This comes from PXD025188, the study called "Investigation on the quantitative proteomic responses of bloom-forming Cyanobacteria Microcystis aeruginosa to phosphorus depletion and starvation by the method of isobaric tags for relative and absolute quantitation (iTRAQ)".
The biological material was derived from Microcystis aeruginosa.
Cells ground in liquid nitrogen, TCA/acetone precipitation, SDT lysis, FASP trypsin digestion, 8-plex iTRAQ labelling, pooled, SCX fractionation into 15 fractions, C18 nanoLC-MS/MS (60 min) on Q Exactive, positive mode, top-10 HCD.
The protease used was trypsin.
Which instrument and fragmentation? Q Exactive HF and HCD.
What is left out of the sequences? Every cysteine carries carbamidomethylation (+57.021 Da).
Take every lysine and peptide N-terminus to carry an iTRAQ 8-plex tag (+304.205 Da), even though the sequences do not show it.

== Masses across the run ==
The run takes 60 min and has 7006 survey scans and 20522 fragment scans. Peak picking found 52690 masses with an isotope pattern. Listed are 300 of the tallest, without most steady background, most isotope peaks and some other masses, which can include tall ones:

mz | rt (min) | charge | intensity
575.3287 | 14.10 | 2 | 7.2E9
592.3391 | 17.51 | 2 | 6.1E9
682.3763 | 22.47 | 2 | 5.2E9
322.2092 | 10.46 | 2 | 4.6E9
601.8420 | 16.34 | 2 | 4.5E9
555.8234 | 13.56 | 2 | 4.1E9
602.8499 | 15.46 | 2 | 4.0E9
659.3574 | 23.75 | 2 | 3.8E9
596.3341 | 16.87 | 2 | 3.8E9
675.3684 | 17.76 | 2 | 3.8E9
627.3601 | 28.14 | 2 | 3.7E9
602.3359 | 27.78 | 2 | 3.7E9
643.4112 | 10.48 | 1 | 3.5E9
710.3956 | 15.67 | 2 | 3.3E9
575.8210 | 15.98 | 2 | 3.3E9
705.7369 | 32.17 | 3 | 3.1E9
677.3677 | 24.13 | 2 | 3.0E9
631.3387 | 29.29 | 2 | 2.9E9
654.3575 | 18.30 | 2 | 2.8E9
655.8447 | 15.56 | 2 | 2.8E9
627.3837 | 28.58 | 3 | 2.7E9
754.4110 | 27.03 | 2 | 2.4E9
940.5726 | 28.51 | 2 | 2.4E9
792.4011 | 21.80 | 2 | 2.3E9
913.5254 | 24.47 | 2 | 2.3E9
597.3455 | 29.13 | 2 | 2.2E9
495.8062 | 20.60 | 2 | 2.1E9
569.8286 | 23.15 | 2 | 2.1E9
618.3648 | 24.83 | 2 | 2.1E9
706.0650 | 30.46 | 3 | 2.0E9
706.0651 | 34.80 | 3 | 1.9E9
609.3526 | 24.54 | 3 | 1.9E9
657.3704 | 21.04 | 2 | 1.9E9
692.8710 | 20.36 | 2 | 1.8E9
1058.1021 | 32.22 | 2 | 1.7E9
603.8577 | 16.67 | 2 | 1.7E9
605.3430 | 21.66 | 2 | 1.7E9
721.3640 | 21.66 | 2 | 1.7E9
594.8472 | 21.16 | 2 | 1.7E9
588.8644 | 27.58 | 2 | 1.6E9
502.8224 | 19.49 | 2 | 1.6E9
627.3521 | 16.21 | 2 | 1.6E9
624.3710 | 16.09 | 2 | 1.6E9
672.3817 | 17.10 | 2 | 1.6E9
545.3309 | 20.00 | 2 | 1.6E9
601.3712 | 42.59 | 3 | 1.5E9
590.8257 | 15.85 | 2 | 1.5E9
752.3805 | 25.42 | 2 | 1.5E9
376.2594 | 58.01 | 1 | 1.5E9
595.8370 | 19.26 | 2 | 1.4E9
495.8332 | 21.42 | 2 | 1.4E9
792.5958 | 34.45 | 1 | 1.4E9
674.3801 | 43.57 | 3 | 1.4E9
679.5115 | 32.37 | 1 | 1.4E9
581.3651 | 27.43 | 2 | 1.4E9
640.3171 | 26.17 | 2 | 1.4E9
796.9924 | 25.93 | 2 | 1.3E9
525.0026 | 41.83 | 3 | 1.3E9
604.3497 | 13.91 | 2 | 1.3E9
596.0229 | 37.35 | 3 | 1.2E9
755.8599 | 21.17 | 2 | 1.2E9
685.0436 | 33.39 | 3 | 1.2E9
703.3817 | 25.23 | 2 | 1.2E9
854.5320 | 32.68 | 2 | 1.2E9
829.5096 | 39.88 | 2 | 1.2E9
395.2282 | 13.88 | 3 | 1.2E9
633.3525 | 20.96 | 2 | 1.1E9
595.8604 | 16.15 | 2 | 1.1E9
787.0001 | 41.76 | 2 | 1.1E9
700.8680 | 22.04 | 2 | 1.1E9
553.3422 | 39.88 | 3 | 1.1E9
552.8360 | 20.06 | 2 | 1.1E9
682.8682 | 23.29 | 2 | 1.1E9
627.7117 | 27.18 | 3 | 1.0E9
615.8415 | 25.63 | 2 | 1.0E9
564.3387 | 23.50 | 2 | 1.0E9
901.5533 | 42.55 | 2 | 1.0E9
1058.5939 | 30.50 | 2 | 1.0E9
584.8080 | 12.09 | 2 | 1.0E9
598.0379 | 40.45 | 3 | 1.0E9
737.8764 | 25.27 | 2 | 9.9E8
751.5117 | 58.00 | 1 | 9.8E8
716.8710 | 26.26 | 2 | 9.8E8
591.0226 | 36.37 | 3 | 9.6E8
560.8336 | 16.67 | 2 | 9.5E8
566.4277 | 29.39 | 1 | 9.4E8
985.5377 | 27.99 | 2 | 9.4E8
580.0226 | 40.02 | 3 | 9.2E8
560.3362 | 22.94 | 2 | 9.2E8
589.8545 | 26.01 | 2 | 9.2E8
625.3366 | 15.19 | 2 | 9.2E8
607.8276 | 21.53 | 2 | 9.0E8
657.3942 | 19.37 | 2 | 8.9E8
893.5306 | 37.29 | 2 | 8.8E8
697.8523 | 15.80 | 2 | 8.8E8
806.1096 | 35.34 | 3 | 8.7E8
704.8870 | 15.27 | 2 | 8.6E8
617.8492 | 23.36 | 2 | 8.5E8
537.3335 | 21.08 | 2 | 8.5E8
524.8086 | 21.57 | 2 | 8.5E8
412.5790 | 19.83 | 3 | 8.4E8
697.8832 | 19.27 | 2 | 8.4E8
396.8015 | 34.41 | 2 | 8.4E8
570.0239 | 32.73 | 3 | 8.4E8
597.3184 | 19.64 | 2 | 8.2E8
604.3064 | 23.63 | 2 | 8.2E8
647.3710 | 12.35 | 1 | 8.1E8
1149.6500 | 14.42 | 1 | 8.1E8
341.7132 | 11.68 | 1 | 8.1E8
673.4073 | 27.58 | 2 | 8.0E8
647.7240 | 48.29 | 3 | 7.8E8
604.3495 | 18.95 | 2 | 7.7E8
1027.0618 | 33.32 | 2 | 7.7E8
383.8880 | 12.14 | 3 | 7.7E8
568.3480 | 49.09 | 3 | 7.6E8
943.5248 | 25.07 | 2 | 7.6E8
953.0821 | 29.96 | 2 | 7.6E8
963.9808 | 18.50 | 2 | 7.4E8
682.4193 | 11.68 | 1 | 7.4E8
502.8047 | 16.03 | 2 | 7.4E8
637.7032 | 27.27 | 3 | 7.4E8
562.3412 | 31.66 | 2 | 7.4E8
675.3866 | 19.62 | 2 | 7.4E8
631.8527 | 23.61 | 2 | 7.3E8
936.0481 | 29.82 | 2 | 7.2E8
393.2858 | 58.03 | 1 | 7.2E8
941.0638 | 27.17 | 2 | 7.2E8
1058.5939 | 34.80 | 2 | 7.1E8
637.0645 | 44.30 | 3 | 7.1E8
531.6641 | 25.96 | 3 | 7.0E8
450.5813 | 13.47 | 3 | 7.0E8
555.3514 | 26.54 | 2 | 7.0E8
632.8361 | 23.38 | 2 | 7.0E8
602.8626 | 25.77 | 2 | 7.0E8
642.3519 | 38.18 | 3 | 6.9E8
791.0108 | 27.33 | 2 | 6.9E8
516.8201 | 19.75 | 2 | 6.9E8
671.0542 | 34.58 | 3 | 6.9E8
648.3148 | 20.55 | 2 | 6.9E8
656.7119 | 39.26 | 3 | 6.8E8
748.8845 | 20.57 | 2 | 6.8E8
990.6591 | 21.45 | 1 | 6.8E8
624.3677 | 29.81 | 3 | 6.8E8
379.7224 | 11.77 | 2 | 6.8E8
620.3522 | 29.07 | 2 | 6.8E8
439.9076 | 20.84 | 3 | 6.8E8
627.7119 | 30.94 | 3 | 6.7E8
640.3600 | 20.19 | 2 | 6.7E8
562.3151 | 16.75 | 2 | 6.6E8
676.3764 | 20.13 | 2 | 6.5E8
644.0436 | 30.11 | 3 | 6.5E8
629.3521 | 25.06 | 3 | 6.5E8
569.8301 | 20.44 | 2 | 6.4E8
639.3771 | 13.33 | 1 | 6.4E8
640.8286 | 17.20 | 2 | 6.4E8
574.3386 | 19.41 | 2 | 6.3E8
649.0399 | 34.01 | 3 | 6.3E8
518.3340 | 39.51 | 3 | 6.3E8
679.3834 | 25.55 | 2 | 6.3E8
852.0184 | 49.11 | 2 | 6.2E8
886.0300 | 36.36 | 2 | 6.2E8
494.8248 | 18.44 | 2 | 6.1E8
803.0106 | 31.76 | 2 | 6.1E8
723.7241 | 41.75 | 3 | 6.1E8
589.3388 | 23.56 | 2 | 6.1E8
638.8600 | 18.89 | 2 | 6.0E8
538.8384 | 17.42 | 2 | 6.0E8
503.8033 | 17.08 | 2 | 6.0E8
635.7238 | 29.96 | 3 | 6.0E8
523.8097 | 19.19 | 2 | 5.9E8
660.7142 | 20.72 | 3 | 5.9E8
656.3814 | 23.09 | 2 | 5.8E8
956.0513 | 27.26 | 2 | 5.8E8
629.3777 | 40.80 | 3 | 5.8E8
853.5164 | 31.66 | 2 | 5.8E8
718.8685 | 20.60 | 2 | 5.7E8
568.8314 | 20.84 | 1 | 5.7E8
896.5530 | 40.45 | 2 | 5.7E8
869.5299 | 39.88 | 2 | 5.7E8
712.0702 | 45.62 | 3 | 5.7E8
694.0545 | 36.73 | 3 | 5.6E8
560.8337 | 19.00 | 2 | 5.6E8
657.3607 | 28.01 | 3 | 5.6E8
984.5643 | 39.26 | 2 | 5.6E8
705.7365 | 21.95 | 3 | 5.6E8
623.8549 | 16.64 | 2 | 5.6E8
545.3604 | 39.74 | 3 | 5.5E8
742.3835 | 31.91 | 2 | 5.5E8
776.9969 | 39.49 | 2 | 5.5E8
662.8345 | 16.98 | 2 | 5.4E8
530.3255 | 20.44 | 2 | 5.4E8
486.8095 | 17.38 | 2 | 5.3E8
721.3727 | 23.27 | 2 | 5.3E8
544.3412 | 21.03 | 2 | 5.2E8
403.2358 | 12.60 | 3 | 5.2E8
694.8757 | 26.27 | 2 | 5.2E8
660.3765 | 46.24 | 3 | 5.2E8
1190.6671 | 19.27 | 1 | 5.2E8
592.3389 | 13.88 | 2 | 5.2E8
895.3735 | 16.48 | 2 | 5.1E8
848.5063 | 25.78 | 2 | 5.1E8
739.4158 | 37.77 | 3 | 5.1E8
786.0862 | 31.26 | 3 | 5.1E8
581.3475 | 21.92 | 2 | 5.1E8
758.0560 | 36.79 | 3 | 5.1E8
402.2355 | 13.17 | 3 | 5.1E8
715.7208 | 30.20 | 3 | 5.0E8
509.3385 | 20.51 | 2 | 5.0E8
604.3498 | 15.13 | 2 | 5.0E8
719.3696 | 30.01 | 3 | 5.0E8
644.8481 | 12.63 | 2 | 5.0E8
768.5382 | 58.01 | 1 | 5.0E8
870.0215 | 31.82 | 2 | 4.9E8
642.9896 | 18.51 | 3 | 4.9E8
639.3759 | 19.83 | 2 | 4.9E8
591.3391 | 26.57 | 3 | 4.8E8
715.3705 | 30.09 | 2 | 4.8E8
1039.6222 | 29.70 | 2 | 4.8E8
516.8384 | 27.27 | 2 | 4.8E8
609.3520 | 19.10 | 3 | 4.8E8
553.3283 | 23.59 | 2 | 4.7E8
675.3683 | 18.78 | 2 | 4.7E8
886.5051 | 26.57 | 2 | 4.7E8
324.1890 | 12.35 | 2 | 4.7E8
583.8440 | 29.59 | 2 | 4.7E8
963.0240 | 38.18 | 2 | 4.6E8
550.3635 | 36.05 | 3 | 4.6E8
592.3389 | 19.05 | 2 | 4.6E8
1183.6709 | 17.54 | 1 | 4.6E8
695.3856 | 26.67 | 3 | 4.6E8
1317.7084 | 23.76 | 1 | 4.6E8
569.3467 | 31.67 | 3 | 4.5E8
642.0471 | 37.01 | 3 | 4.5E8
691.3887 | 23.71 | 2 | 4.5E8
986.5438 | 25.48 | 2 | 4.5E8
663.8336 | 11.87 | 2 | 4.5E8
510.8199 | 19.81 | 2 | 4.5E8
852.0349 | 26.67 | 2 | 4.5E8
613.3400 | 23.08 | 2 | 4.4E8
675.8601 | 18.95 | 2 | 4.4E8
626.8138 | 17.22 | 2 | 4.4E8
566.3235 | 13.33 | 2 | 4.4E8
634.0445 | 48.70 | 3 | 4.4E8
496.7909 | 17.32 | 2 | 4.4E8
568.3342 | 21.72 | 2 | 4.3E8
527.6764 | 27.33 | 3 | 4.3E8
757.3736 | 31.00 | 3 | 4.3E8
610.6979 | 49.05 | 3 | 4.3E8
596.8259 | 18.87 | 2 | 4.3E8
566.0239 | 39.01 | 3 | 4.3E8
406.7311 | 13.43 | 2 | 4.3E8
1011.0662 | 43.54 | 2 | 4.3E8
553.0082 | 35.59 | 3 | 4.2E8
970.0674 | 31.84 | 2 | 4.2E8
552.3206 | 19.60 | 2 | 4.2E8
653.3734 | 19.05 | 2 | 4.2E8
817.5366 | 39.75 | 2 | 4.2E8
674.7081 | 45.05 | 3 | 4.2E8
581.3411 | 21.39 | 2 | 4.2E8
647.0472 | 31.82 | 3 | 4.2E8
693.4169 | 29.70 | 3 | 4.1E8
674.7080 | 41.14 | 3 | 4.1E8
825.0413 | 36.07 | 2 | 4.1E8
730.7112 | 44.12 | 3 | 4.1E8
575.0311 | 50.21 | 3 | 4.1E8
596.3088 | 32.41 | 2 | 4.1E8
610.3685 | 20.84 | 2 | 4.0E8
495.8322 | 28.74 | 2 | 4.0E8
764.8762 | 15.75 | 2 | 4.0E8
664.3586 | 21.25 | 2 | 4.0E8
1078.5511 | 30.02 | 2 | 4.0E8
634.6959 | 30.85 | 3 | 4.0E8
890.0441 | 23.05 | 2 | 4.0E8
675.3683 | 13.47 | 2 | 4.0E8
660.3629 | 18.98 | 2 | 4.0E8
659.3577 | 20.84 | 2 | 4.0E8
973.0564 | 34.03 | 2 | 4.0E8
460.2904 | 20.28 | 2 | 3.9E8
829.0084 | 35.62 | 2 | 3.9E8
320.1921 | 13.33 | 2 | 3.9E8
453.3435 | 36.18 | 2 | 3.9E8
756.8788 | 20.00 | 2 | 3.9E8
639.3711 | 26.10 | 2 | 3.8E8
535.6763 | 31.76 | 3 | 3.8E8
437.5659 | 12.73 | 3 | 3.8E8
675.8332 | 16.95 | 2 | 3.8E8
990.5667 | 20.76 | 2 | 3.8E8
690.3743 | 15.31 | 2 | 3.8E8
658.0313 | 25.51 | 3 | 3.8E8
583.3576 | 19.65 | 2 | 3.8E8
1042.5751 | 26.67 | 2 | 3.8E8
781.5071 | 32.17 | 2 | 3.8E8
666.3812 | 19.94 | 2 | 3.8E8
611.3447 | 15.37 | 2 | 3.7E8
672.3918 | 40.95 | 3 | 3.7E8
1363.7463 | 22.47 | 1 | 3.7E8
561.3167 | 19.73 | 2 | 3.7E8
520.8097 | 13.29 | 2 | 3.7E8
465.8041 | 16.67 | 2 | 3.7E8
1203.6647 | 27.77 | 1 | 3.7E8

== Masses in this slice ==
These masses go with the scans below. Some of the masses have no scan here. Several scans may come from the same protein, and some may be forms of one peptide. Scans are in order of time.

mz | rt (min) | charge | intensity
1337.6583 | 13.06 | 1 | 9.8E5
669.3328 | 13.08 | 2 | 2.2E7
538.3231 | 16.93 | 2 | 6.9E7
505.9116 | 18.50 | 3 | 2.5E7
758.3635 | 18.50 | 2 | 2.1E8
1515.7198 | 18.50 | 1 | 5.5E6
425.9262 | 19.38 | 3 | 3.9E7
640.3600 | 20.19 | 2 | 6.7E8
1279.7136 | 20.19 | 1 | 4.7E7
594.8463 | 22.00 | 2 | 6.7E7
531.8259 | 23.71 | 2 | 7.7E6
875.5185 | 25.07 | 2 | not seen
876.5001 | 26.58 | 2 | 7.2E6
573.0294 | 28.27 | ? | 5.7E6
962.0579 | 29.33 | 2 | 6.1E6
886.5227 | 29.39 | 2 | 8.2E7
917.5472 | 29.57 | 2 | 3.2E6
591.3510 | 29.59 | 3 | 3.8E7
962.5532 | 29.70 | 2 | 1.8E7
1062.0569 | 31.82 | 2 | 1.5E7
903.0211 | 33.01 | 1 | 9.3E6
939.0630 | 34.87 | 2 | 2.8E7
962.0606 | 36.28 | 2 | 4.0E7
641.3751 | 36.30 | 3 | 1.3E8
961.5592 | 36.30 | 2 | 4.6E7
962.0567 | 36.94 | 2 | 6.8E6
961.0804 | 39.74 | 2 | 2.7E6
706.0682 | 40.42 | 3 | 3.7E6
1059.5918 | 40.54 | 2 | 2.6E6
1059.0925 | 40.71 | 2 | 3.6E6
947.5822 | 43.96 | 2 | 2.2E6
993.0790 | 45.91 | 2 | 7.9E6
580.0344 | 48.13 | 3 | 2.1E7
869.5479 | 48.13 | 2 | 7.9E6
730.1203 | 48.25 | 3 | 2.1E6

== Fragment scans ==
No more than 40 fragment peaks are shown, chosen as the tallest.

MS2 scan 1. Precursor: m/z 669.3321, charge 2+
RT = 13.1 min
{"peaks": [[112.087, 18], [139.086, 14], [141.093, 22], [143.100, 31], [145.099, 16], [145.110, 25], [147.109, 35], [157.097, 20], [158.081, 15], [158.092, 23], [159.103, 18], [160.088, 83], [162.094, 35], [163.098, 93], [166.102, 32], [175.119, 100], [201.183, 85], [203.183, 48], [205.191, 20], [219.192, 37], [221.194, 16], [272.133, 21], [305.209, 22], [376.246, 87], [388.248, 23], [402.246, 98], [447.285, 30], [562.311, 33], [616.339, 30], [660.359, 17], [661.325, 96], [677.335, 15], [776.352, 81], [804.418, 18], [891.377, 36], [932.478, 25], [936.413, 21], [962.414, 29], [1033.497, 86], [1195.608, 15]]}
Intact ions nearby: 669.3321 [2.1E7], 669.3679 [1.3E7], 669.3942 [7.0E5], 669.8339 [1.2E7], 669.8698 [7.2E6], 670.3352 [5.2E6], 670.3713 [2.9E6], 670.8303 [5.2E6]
Labelled peaks:
175.119,y1 +R
402.246,y3 +IN
661.325,y6 +GSD
776.352,y7 +D
891.377,y8 +N[+0.9840]
962.414,y9 +A
376.246,b1 +A
447.285,b2 +A
562.311,b3 +N[+0.9840]
677.335,b4 +D
936.413,b7 +GSD
158.092,y1-NH3
272.133,y2-NH3
112.087,R-NH3 immonium
305.209,tag ion
Plausible peptides:
1. AAN[+0.9840]DGSDINR (99%)

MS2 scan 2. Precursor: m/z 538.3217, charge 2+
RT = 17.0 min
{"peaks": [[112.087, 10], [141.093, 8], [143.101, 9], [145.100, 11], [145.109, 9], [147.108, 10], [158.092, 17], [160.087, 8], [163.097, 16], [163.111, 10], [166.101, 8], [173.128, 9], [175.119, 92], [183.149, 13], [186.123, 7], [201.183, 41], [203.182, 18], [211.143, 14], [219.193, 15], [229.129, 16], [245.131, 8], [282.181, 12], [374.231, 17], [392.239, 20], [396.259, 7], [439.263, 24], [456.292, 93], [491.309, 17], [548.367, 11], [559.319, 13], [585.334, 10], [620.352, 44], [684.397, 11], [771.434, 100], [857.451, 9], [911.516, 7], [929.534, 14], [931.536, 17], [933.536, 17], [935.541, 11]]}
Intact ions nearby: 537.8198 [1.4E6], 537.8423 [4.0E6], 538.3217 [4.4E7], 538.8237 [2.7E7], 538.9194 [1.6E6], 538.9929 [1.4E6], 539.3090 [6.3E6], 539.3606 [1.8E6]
Labelled peaks:
175.119,y1 +R
456.292,y4 +PLA
585.334,y5 +E
684.397,y6 +V
392.239,b1 +S
491.309,b2 +V
620.352,b3 +E
158.092,y1-NH3
229.129,y2-NH3
439.263,y4-NH3
183.149,internal PL-CO
211.143,internal PL
282.181,internal PLA
112.087,R-NH3 immonium
Plausible peptides:
1. SVEPLAR (98%)

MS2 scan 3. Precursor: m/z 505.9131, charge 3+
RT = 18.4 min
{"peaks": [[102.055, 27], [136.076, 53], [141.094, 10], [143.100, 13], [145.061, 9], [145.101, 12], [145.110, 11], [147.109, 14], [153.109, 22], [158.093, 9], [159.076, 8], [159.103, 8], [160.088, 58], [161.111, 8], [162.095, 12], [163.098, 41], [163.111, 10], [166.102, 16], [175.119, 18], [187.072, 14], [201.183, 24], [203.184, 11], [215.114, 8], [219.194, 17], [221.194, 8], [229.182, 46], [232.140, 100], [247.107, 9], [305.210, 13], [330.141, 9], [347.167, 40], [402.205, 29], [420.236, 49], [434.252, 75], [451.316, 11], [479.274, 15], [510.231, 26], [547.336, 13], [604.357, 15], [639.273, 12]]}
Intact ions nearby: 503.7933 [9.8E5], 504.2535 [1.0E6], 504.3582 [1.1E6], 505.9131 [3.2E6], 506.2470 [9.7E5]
Labelled peaks:
175.119,y1 +R
232.140,y2 +G
347.167,y3 +N[+0.9840]
510.231,y4 +Y
639.273,y5 +E
434.252,b1 +E
547.336,b2 +L
604.357,b3 +G
158.093,y1-NH3
215.114,y2-NH3
330.141,y3-NH3
247.107,y4-NH3^2+
145.061,internal GS
159.076,internal GE-CO
187.072,internal GE
102.055,E immonium
136.076,Y immonium
Plausible peptides:
1. ELGSGEEYN[+0.9840]GR (99%)

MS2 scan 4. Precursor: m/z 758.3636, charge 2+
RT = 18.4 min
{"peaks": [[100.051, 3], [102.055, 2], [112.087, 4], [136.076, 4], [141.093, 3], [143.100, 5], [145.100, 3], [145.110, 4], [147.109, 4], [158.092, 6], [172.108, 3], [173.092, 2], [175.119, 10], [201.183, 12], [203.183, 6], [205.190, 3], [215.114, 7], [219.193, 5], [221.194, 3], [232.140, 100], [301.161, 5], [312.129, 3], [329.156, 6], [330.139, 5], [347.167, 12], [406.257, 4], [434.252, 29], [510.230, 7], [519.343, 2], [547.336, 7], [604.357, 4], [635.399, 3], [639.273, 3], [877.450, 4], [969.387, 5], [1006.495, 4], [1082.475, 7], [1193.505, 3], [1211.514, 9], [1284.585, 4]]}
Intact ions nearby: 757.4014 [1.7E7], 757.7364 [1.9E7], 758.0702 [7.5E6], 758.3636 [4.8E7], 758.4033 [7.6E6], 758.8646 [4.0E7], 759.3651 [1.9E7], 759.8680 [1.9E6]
The same neutral mass as scan 3, in a different charge state and at about the same time. Shared peaks include scan 3's b1, b2, b3, y1, y2, y3, y4 and y5.
Labelled peaks:
175.119,y1 +R
232.140,y2 +G
347.167,y3 +N[+0.9840]
510.230,y4 +Y
639.273,y5 +E
969.387,y9
1082.475,y10 +L
434.252,b1 +E
547.336,b2 +L
604.357,b3 +G
877.450,b6 +SGE
1006.495,b7 +E
1284.585,b9 +YN[+0.9840]
158.092,y1-NH3
215.114,y2-NH3
329.156,y3-H2O
330.139,y3-NH3
406.257,a1
519.343,a2
102.055,E immonium
112.087,R-NH3 immonium
136.076,Y immonium
Plausible peptides:
1. ELGSGEEYN[+0.9840]GR (99%)

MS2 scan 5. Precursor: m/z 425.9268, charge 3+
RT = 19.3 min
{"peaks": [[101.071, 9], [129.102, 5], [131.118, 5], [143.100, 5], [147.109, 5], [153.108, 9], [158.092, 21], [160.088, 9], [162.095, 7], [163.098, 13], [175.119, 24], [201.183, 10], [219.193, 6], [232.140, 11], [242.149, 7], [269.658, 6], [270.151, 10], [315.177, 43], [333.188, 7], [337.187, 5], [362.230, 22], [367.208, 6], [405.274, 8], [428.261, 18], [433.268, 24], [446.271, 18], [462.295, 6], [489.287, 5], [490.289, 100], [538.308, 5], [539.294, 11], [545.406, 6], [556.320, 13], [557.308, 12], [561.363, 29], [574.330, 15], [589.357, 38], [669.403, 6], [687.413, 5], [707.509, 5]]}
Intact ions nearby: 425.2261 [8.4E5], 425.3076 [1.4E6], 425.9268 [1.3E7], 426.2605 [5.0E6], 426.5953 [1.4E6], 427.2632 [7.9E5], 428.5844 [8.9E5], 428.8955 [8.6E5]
Labelled peaks:
175.119,y1 +R
232.140,y2 +G
333.188,y3 +T
446.271,y4 +L
574.330,y5 +Q
687.413,y6 +I
362.230,b1 +G
433.268,b2 +A
490.289,b3 +G
589.357,b4 +V
158.092,y1-NH3
315.177,y3-H2O
428.261,y4-H2O
556.320,y5-H2O
557.308,y5-NH3
669.403,y6-H2O
405.274,a2
462.295,a3
561.363,a4
242.149,internal IQ
101.071,Q immonium
Plausible peptides:
1. GAGVIQLTGR (99%)

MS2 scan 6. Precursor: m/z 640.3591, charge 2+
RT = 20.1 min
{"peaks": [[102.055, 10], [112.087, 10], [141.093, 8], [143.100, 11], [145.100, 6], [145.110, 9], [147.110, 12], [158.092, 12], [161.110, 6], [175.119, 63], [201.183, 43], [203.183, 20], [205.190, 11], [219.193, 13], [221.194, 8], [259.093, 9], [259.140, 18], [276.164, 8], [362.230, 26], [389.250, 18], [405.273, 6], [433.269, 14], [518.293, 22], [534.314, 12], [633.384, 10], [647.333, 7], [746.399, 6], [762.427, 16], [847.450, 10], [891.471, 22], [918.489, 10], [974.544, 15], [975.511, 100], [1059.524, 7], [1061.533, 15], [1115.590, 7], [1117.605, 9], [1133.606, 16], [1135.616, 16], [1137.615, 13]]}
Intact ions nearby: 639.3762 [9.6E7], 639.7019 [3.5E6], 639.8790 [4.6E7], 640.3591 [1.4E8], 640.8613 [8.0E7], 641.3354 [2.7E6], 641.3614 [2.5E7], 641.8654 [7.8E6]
Labelled peaks:
175.119,y1 +R
276.164,y2 +T
389.250,y3 +I
518.293,y4 +E
647.333,y5 +E
746.399,y6 +V
847.450,y7 +T
918.489,y8 +A
362.230,b1 +G
433.269,b2 +A
534.314,b3 +T
633.384,b4 +V
762.427,b5 +E
891.471,b6 +E
158.092,y1-NH3
259.140,y2-NH3
405.273,a2
259.093,internal EE
102.055,E immonium
112.087,R-NH3 immonium
Plausible peptides:
1. GATVEEITR (99%)

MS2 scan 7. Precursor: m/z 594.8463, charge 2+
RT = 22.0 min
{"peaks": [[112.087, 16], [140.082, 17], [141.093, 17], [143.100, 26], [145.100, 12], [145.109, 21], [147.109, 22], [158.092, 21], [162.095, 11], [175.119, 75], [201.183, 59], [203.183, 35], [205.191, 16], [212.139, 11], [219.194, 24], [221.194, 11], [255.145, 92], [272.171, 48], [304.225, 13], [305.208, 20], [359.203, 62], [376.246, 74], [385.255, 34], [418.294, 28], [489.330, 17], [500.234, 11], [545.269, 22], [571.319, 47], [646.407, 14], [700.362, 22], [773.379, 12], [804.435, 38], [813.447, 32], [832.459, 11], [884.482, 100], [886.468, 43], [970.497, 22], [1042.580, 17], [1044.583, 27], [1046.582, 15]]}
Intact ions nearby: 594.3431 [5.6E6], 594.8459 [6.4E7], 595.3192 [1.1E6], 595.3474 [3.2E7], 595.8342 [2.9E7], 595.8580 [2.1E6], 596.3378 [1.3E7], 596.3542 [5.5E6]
Labelled peaks:
175.119,y1 +R
272.171,y2 +P
385.255,y3 +I
571.319,y5 +GE
700.362,y6 +Q[+0.9840]
813.447,y7 +I
376.246,b1 +A
489.330,b2 +I
804.435,b5 +Q[+0.9840]GE
158.092,y1-NH3
255.145,y2-NH3
112.087,R-NH3 immonium
Plausible peptides:
1. AIQ[+0.9840]GEIPR (99%)

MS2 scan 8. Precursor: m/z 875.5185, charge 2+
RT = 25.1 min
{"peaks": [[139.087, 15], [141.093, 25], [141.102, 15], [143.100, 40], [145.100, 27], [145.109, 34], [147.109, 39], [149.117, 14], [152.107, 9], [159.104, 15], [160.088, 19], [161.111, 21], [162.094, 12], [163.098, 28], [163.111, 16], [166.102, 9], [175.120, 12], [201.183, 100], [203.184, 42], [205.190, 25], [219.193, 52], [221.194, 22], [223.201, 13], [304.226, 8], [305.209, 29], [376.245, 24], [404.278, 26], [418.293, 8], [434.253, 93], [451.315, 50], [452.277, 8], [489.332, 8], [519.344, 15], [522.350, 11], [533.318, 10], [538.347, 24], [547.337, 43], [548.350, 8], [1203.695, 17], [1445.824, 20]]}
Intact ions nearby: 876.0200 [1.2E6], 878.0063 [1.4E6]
Labelled peaks:
451.315,y1 +K
538.347,y2 +S
1203.695,y9
434.253,b1 +E
547.337,b2 +L
519.344,a2
305.209,tag ion
Plausible peptides:
1. ELPGGNNLISK (90%)

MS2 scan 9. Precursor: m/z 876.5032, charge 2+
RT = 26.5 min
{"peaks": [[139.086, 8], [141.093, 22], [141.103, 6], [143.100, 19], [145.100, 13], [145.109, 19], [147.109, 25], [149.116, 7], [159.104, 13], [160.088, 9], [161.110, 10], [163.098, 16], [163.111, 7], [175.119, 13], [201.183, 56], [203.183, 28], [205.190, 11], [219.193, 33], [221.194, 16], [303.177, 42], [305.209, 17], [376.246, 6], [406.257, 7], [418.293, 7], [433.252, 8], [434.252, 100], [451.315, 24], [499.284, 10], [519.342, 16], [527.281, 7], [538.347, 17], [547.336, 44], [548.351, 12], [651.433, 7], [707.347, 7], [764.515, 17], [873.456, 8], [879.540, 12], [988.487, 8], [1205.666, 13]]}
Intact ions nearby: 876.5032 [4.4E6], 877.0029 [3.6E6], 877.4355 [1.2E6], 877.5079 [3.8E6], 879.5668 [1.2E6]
Against scan 8, this peptide measures about 1.97 Da heavier. The peaks in common include that scan's b1, b2, y1 and y2. Shifted by that mass: that scan's y9 to 1205.666.
Labelled peaks:
451.315,y1 +K
538.347,y2 +S
651.433,y3 +I
764.515,y4 +L
879.540,y5 +N[+0.9840]
1205.666,y9
434.252,b1 +E
547.336,b2 +L
873.456,b6
988.487,b7 +N[+0.9840]
406.257,a1
519.342,a2
305.209,tag ion
Plausible peptides:
1. ELPGGN[+0.9840]N[+0.9840]LISK (98%)

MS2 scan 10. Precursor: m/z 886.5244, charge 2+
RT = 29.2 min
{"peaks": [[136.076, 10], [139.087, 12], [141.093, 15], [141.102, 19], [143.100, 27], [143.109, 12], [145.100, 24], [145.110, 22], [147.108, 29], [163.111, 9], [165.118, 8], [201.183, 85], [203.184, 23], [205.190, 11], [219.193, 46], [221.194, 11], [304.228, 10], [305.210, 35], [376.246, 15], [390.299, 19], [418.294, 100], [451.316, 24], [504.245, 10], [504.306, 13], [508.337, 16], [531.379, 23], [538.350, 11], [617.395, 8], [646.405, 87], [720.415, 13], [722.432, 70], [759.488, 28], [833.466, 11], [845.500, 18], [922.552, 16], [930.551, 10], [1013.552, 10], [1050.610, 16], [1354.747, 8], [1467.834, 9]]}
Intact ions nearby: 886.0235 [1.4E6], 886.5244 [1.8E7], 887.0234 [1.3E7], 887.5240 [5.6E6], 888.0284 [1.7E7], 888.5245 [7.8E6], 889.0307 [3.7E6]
Labelled peaks:
451.316,y1 +K
538.350,y2 +S
722.432,y4 +PS
1013.552,y6 +YQ
1354.747,y9 +IDI
418.294,b1 +I
531.379,b2 +I
646.405,b3 +D
759.488,b4 +I
922.552,b5 +Y
1050.610,b6 +Q
833.466,y5-NH3
390.299,a1
136.076,Y immonium
305.210,tag ion
Plausible peptides:
1. IIDIYQPSSK (99%)

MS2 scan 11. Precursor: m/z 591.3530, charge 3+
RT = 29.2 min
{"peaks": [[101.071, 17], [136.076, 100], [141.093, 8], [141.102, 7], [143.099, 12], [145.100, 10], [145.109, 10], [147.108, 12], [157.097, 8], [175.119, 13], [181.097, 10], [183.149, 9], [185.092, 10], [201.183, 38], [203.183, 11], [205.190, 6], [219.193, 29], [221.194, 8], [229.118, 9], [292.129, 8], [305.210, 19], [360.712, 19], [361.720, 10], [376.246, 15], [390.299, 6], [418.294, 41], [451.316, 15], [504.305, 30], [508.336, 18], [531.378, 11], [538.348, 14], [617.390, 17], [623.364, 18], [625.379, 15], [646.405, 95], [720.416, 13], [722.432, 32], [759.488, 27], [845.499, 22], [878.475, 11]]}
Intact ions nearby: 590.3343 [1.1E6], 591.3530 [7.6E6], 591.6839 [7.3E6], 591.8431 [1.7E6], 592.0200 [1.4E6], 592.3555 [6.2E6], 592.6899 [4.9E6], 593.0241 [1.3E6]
Same neutral mass as scan 10, at another charge and at about the same time. The peaks in common include that scan's b1, b2, b3, b4, y1, y2 and y4.
Labelled peaks:
451.316,y1 +K
538.348,y2 +S
625.379,y3 +S
722.432,y4 +P
361.720,y4^2+
418.294,b1 +I
531.378,b2 +I
646.405,b3 +D
759.488,b4 +I
390.299,a1
157.097,internal PS-CO
185.092,internal PS
229.118,internal ID
292.129,internal YQ
101.071,Q immonium
136.076,Y immonium
305.210,tag ion
Plausible peptides:
1. IIDIYQPSSK (99%)

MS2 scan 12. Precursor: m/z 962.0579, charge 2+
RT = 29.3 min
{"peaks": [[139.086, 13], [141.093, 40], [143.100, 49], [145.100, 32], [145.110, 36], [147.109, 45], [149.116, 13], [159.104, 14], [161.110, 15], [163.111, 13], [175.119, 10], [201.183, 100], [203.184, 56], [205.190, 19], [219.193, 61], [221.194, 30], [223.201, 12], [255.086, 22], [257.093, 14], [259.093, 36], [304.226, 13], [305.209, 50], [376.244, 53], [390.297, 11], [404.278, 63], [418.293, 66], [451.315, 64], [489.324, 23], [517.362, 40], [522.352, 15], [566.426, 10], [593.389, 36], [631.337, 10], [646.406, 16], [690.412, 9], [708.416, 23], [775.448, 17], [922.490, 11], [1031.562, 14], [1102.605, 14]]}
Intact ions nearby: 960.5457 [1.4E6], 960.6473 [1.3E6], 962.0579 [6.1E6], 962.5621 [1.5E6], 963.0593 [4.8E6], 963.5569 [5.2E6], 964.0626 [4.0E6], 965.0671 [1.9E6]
Labelled peaks:
451.315,y1 +K
522.352,y2 +A
593.389,y3 +A
708.416,y4 +N[+0.9840]
418.293,b1 +L
517.362,b2 +V
646.406,b3 +E
775.448,b4 +E
1031.562,b7 +ANA
1102.605,b8 +A
390.297,a1
305.209,tag ion
Plausible peptides:
1. LVEEANAAIN[+0.9840]AAK (65%)
2. LVEEANAAINAAK via the M+1 peak (30%)
The extra dalton could be deamidation or an isotope peak.

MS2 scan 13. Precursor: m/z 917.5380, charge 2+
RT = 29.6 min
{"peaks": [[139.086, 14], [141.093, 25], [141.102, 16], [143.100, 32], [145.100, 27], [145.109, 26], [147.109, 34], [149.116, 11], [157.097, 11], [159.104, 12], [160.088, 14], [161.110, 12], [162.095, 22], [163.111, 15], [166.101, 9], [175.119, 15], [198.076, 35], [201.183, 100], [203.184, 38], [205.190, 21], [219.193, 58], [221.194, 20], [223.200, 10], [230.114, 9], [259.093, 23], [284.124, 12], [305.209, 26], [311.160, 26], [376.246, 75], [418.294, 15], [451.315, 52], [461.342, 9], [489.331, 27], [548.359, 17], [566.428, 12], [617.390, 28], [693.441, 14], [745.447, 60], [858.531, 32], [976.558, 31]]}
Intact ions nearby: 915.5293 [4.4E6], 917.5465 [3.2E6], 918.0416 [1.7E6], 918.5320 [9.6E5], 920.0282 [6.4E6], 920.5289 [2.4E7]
Labelled peaks:
451.315,y1 +K
693.441,y3 +LE
976.558,y6 +PAD
376.246,b1 +A
489.331,b2 +L
617.390,b3 +Q
745.447,b4 +Q
858.531,b5 +I
284.124,internal PAD
305.209,tag ion
Plausible peptides:
1. ALQQIPADLEK (90%)

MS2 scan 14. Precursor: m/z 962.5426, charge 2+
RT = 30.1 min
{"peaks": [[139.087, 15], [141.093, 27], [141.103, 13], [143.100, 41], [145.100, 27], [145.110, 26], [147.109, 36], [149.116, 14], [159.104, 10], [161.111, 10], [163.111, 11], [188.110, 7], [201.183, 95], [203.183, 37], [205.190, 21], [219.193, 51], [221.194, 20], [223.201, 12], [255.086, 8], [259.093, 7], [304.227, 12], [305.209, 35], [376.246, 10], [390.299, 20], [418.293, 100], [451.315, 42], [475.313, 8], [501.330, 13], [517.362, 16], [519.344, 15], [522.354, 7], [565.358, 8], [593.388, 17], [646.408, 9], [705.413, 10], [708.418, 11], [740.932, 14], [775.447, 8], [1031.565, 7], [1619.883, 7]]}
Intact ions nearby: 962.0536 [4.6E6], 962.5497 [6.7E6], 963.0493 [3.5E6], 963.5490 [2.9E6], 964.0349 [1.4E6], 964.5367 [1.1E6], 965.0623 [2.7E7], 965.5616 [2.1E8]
Labelled peaks:
451.315,y1 +K
522.354,y2 +A
593.388,y3 +A
708.418,y4 +N[+0.9840]
418.293,b1 +L
517.362,b2 +V
646.408,b3 +E
775.447,b4 +E
1031.565,b7 +ANA
390.299,a1
305.209,tag ion
Plausible peptides:
1. LVEEANAAIN[+0.9840]AAK via the M+1 peak (50%)
2. LVEEAN[+0.9840]AAIN[+0.9840]AAK (5%)
The extra dalton could be deamidation or an isotope peak.

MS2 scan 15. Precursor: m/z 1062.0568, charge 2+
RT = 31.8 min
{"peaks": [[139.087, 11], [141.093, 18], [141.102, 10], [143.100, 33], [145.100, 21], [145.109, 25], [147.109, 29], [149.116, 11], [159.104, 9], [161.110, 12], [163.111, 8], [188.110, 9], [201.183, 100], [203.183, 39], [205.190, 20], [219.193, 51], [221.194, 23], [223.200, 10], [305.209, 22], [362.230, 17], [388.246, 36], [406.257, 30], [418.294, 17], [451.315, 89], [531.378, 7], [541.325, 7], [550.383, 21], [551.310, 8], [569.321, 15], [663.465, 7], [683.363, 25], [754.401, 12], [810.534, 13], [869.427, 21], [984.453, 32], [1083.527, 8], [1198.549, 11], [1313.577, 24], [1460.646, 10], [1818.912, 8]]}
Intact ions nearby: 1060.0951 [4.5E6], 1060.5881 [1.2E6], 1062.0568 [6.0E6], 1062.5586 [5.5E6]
Labelled peaks:
451.315,y1 +K
550.383,y2 +V
663.465,y3 +L
810.534,y4 +F
406.257,b1 +T
569.321,b2 +Y
683.363,b3 +N
754.401,b4 +A
869.427,b5 +D
984.453,b6 +D
1083.527,b7 +V
1198.549,b8 +D
1313.577,b9 +D
1460.646,b10 +F
551.310,b2-H2O
541.325,a2
305.209,tag ion
Plausible peptides:
1. TYNADDVDDFLVK (99%)

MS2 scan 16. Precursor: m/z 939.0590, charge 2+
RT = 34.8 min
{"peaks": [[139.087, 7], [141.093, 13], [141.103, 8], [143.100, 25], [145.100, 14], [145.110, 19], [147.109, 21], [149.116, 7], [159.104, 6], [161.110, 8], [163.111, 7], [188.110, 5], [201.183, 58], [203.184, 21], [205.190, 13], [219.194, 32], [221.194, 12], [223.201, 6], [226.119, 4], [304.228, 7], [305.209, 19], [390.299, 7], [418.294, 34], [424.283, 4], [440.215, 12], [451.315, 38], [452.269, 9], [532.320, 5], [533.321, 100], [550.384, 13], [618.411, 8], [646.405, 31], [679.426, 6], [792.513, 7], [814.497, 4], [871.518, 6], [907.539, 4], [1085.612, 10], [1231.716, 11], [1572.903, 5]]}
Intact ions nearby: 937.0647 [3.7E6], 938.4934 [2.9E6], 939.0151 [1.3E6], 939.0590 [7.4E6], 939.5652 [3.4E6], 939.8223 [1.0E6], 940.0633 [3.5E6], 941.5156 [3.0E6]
Labelled peaks:
451.315,y1 +K
550.384,y2 +V
679.426,y3 +E
792.513,y4 +I
907.539,y5 +D
532.320,y7^2+ +GV
1231.716,y9 +PA
418.294,b1 +L
533.321,b2 +D
646.405,b3 +L
814.497,b5 +PA
871.518,b6 +G
1085.612,b8 +VD
390.299,a1
618.411,a3
226.119,internal PAG
440.215,internal PAGVD
305.209,tag ion
Plausible peptides:
1. LDLPAGVDIEVK (99%)

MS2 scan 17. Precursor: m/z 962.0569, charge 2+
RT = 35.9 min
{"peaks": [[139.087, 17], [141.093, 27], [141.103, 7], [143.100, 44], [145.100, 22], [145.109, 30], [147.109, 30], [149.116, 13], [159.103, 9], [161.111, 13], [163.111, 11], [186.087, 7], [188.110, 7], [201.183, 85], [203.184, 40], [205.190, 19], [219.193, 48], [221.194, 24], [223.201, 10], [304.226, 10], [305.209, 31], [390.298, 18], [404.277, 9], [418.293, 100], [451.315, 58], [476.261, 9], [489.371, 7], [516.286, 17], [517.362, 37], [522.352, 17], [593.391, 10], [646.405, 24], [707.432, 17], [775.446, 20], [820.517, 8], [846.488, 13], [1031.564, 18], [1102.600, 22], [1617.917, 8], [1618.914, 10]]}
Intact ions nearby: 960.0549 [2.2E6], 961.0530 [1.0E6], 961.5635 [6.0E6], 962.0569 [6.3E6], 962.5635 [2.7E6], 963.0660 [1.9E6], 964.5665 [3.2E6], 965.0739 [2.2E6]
Labelled peaks:
451.315,y1 +K
522.352,y2 +A
593.391,y3 +A
707.432,y4 +N
820.517,y5 +I
418.293,b1 +L
517.362,b2 +V
646.405,b3 +E
775.446,b4 +E
846.488,b5 +A
1031.564,b7 +NA
1102.600,b8 +A
390.298,a1
489.371,a2
305.209,tag ion
Plausible peptides:
1. LVEEANAAINAAK via the M+1 peak (99%)

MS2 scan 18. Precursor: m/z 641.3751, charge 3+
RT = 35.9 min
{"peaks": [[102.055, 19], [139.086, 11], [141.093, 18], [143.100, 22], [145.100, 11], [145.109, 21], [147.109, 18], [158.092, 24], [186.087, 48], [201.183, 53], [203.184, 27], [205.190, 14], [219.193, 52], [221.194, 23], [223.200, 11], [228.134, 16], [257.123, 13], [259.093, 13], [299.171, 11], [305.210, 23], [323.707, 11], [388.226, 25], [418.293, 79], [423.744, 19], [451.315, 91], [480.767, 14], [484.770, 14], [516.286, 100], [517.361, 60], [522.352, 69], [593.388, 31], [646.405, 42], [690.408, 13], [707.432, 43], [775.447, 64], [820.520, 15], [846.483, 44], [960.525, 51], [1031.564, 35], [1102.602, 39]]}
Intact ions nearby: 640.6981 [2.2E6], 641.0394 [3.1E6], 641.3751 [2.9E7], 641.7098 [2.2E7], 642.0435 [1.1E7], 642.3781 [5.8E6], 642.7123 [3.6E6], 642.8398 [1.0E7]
Labelled peaks:
451.315,y1 +K
522.352,y2 +A
593.388,y3 +A
707.432,y4 +N
820.520,y5 +I
418.293,b1 +L
517.361,b2 +V
646.405,b3 +E
775.447,b4 +E
846.483,b5 +A
960.525,b6 +N
1031.564,b7 +A
1102.602,b8 +A
690.408,y4-NH3
158.092,internal AN-CO
186.087,internal AN
228.134,internal IN
257.123,internal ANA
259.093,internal EE
299.171,internal AIN
102.055,E immonium
305.210,tag ion
Plausible peptides:
1. LVEEANAAINAAK (99%)

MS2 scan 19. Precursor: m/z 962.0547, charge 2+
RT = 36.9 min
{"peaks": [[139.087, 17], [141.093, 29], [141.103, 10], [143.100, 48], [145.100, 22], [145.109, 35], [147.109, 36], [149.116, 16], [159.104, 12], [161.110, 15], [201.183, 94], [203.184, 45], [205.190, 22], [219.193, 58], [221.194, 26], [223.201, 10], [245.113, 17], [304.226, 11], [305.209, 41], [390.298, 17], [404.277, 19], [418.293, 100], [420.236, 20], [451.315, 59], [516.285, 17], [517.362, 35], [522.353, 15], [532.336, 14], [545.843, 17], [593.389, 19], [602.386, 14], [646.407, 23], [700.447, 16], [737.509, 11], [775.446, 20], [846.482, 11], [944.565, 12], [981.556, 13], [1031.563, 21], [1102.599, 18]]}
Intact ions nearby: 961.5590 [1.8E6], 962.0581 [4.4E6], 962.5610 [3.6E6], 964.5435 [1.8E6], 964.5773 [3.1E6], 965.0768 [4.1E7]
Labelled peaks:
451.315,y1 +K
522.353,y2 +A
593.389,y3 +A
418.293,b1 +L
517.362,b2 +V
646.407,b3 +E
775.446,b4 +E
846.482,b5 +A
1031.563,b7 +NA
1102.599,b8 +A
390.298,a1
305.209,tag ion
Plausible peptides:
1. LVEEANAAINAAK via the M+1 peak (55%)
2. LVEEANAAIN[+0.9840]AAK (35%)
The extra dalton could be deamidation or an isotope peak.

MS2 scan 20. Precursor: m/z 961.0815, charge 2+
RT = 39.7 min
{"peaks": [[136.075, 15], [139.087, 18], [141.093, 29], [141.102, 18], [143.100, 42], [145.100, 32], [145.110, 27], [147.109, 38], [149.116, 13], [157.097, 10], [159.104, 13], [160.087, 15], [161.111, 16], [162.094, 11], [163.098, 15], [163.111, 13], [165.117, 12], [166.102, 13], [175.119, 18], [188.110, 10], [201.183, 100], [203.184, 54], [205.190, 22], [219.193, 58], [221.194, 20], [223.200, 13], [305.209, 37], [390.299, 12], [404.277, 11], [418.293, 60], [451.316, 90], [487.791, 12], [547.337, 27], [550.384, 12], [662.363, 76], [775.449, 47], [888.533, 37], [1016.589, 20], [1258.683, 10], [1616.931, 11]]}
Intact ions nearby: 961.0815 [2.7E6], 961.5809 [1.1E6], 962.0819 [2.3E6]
Labelled peaks:
451.316,y1 +K
550.384,y2 +V
418.293,b1 +L
547.337,b2 +E
662.363,b3 +D
775.449,b4 +I
888.533,b5 +I
1016.589,b6 +Q
1258.683,b8 +QN
390.299,a1
305.209,tag ion
Plausible peptides:
1. LEDIIQQNLVK (99%)

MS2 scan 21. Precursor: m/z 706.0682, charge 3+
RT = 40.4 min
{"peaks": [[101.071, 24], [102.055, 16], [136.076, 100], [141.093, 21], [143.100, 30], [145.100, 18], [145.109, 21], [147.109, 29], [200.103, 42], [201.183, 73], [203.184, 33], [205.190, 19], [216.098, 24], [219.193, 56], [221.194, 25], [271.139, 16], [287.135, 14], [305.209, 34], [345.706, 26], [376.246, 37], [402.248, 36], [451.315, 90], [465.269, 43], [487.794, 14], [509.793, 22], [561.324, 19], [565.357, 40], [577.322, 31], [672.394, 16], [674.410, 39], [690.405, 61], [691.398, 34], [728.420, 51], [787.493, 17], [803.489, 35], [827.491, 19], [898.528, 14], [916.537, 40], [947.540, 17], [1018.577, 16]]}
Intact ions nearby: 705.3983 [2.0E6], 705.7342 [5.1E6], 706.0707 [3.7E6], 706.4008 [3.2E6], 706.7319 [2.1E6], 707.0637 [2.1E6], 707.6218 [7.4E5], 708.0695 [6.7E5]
Labelled peaks:
451.315,y1 +K
565.357,y2 +N
728.420,y3 +Y
827.491,y4 +V
898.528,y5 +A
376.246,b1 +A
577.322,b3 +NS
690.405,b4 +L
803.489,b5 +I
947.540,b7 +SG
1018.577,b8 +A
672.394,b4-H2O
200.103,internal AQ
216.098,internal SGA
271.139,internal AAQ
287.135,internal SGAA
101.071,Q immonium
136.076,Y immonium
305.209,tag ion
Plausible peptides:
1. ANSLISGAAQAVYNK via the M+1 peak (90%)

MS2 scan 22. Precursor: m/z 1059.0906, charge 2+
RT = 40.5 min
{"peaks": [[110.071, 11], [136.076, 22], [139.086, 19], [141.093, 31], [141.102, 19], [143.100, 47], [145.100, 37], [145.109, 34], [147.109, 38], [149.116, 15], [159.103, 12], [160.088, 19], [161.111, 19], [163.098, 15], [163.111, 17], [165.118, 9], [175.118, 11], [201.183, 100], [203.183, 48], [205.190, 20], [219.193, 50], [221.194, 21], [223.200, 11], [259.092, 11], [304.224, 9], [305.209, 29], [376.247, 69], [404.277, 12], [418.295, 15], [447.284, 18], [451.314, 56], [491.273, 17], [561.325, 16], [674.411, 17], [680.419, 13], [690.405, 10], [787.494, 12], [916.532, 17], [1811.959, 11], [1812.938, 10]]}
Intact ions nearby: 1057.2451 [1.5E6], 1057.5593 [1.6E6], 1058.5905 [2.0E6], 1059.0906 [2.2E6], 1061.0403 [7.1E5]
Labelled peaks:
451.314,y1 +K
680.419,y3 +TQ
376.247,b1 +A
447.284,b2 +A
561.325,b4 +GG
674.411,b5 +L
787.494,b6 +L
916.532,b7 +E
136.076,Y immonium
305.209,tag ion
Plausible peptides:
1. AAGGLLEYIEDTQK via the M+1 peak (99%)

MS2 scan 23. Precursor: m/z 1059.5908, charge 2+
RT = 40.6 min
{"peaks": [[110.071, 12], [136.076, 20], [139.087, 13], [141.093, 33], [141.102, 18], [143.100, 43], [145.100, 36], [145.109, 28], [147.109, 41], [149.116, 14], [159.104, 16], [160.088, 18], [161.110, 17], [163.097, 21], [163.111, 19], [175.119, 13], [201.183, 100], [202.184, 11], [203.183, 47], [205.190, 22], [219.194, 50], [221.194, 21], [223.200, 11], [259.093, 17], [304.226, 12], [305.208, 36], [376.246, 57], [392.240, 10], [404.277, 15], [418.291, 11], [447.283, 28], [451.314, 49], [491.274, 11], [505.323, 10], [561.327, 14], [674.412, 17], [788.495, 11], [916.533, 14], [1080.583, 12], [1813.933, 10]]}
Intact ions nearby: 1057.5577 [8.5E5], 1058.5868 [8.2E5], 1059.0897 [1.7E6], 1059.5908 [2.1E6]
Labelled peaks:
451.314,y1 +K
376.246,b1 +A
447.283,b2 +A
561.327,b4 +GG
674.412,b5 +L
916.533,b7 +LE
136.076,Y immonium
305.208,tag ion
Plausible peptides:
1. AAGGLLEYIEDTQK via the M+2 peak (85%)

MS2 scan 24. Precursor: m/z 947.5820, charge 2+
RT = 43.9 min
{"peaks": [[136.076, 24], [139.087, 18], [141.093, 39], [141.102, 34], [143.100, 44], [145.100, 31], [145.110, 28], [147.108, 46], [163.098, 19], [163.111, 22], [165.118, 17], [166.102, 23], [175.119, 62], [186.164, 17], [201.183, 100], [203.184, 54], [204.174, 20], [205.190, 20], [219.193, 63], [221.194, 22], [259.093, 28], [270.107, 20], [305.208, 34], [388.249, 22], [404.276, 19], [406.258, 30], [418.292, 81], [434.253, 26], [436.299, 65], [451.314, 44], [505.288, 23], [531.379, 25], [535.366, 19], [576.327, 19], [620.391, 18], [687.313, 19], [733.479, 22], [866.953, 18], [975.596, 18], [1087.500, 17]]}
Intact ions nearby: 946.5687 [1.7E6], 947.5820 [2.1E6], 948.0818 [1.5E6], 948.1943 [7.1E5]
Labelled peaks: none
Plausible peptides: unassigned

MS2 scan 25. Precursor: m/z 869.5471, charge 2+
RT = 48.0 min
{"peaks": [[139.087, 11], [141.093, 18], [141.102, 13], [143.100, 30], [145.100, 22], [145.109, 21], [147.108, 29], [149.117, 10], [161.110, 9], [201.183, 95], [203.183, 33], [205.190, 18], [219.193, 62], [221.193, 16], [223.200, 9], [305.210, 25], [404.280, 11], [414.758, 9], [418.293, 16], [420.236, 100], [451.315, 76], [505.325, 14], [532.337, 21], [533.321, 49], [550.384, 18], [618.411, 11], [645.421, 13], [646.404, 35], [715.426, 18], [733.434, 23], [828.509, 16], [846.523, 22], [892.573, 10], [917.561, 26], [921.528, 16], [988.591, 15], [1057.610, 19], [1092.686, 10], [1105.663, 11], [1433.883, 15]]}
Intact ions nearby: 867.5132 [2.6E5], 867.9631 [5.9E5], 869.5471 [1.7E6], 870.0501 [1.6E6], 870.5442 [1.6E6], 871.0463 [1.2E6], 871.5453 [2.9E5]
Labelled peaks:
451.315,y1 +K
550.384,y2 +V
892.573,y6
1092.686,y8 +SL
420.236,b1 +D
533.321,b2 +L
646.404,b3 +L
733.434,b4 +S
846.523,b5 +L
917.561,b6 +A
988.591,b7 +A
715.426,b4-H2O
828.509,b5-H2O
1057.610,b8-H2O
505.325,a2
618.411,a3
305.210,tag ion
Plausible peptides:
1. DLLSLAASLVK (99%)

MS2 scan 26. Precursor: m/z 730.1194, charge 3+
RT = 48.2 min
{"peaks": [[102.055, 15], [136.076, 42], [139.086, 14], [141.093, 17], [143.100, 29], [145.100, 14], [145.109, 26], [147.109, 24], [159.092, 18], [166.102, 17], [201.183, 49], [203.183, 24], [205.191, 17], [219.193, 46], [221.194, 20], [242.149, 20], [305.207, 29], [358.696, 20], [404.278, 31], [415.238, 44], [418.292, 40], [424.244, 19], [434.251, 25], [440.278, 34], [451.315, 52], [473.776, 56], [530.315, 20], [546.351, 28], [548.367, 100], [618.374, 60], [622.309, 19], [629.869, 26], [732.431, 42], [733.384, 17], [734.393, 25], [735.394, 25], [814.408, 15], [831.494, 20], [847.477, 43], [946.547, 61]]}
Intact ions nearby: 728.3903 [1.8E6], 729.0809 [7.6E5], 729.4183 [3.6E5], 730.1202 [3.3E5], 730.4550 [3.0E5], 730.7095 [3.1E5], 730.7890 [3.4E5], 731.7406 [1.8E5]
Labelled peaks:
451.315,y1 +K
548.367,y2 +P
434.251,b1 +E
734.393,b4 +QAT
847.477,b5 +I
946.547,b6 +V
242.149,internal ALG
102.055,E immonium
Plausible peptides:
1. EQATIVLQALGLVPK (90%)

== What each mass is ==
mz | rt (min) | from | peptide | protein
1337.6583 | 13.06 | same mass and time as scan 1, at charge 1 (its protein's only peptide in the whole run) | AAN[+0.9840]DGSDINR | DUF3143 domain-containing protein (B0JRS9) (rests on one peptide)
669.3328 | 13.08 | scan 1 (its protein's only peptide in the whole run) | AAN[+0.9840]DGSDINR | DUF3143 domain-containing protein (B0JRS9) (rests on one peptide)
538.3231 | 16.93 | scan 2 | SVEPLAR | get3
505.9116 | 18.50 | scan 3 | ELGSGEEYN[+0.9840]GR | Chitinase (B0JIF4)
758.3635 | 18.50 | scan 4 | ELGSGEEYN[+0.9840]GR | Chitinase (B0JIF4)
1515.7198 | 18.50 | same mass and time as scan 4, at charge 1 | ELGSGEEYN[+0.9840]GR | Chitinase (B0JIF4)
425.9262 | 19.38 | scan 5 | GAGVIQLTGR | Chitinase (B0JIF4)
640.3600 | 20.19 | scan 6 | GATVEEITR | Chitinase (B0JIF4)
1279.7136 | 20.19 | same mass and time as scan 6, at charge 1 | GATVEEITR | Chitinase (B0JIF4)
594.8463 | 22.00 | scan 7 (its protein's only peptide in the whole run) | AIQ[+0.9840]GEIPR | kdpC (rests on one peptide)
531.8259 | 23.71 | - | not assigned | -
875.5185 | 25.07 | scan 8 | ELPGGNNLISK | Chitinase (B0JIF4)
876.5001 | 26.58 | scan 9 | ELPGGN[+0.9840]N[+0.9840]LISK | Chitinase (B0JIF4)
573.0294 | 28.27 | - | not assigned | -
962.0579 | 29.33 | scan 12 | LVEEANAAIN[+0.9840]AAK (uncertain) | Uncharacterized protein (B0JUP4)
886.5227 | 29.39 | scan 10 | IIDIYQPSSK | rpsJ
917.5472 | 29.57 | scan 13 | ALQQIPADLEK | mutS
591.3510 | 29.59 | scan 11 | IIDIYQPSSK | rpsJ
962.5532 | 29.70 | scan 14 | LVEEANAAIN[+0.9840]AAK via the M+1 peak (only a guess) | Uncharacterized protein (B0JUP4), if the peptide is right
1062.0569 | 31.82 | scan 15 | TYNADDVDDFLVK | get3
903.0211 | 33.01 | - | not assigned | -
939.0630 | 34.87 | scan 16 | LDLPAGVDIEVK | rpsJ
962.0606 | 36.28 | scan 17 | LVEEANAAINAAK via the M+1 peak | Uncharacterized protein (B0JUP4)
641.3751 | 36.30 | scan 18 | LVEEANAAINAAK | Uncharacterized protein (B0JUP4)
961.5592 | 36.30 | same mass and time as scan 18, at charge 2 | LVEEANAAINAAK | Uncharacterized protein (B0JUP4)
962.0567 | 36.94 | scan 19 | LVEEANAAINAAK via the M+1 peak (uncertain) | Uncharacterized protein (B0JUP4)
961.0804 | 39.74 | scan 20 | LEDIIQQNLVK | Chitinase (B0JIF4)
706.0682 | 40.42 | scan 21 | ANSLISGAAQAVYNK via the M+1 peak | cpcA1
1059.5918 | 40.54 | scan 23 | AAGGLLEYIEDTQK via the M+2 peak | mutS
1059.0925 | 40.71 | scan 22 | AAGGLLEYIEDTQK via the M+1 peak | mutS
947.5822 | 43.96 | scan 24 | not assigned | -
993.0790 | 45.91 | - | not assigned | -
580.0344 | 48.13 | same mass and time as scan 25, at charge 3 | DLLSLAASLVK | mutS
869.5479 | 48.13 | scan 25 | DLLSLAASLVK | mutS
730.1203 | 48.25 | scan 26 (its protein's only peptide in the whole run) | EQATIVLQALGLVPK | DUF541 domain-containing protein (B0JL38) (rests on one peptide)

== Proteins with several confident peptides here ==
- Scans 2 and 15: 2 peptides of ATPase GET3 (get3, B0JPL9). These scans cover residues 175-187 and 598-604 of its 613 residues.
- Scans 3, 4, 5, 6, 8, 9 and 20: 5 peptides of Chitinase (MAE_26300, B0JIF4). These scans cover residues 3-13, 83-93, 146-156, 172-181 and 228-236 of its 261 residues.
- Scans 10, 11 and 16: 2 peptides of Small ribosomal subunit protein uS10 (rpsJ, B0JSD9). These scans cover residues 76-85 and 93-104 of its 105 residues.
- Scans 13, 22, 23 and 25: 3 peptides of DNA mismatch repair protein MutS (mutS, B0JFY0). These scans cover residues 274-287, 406-416 and 434-444 of its 882 residues.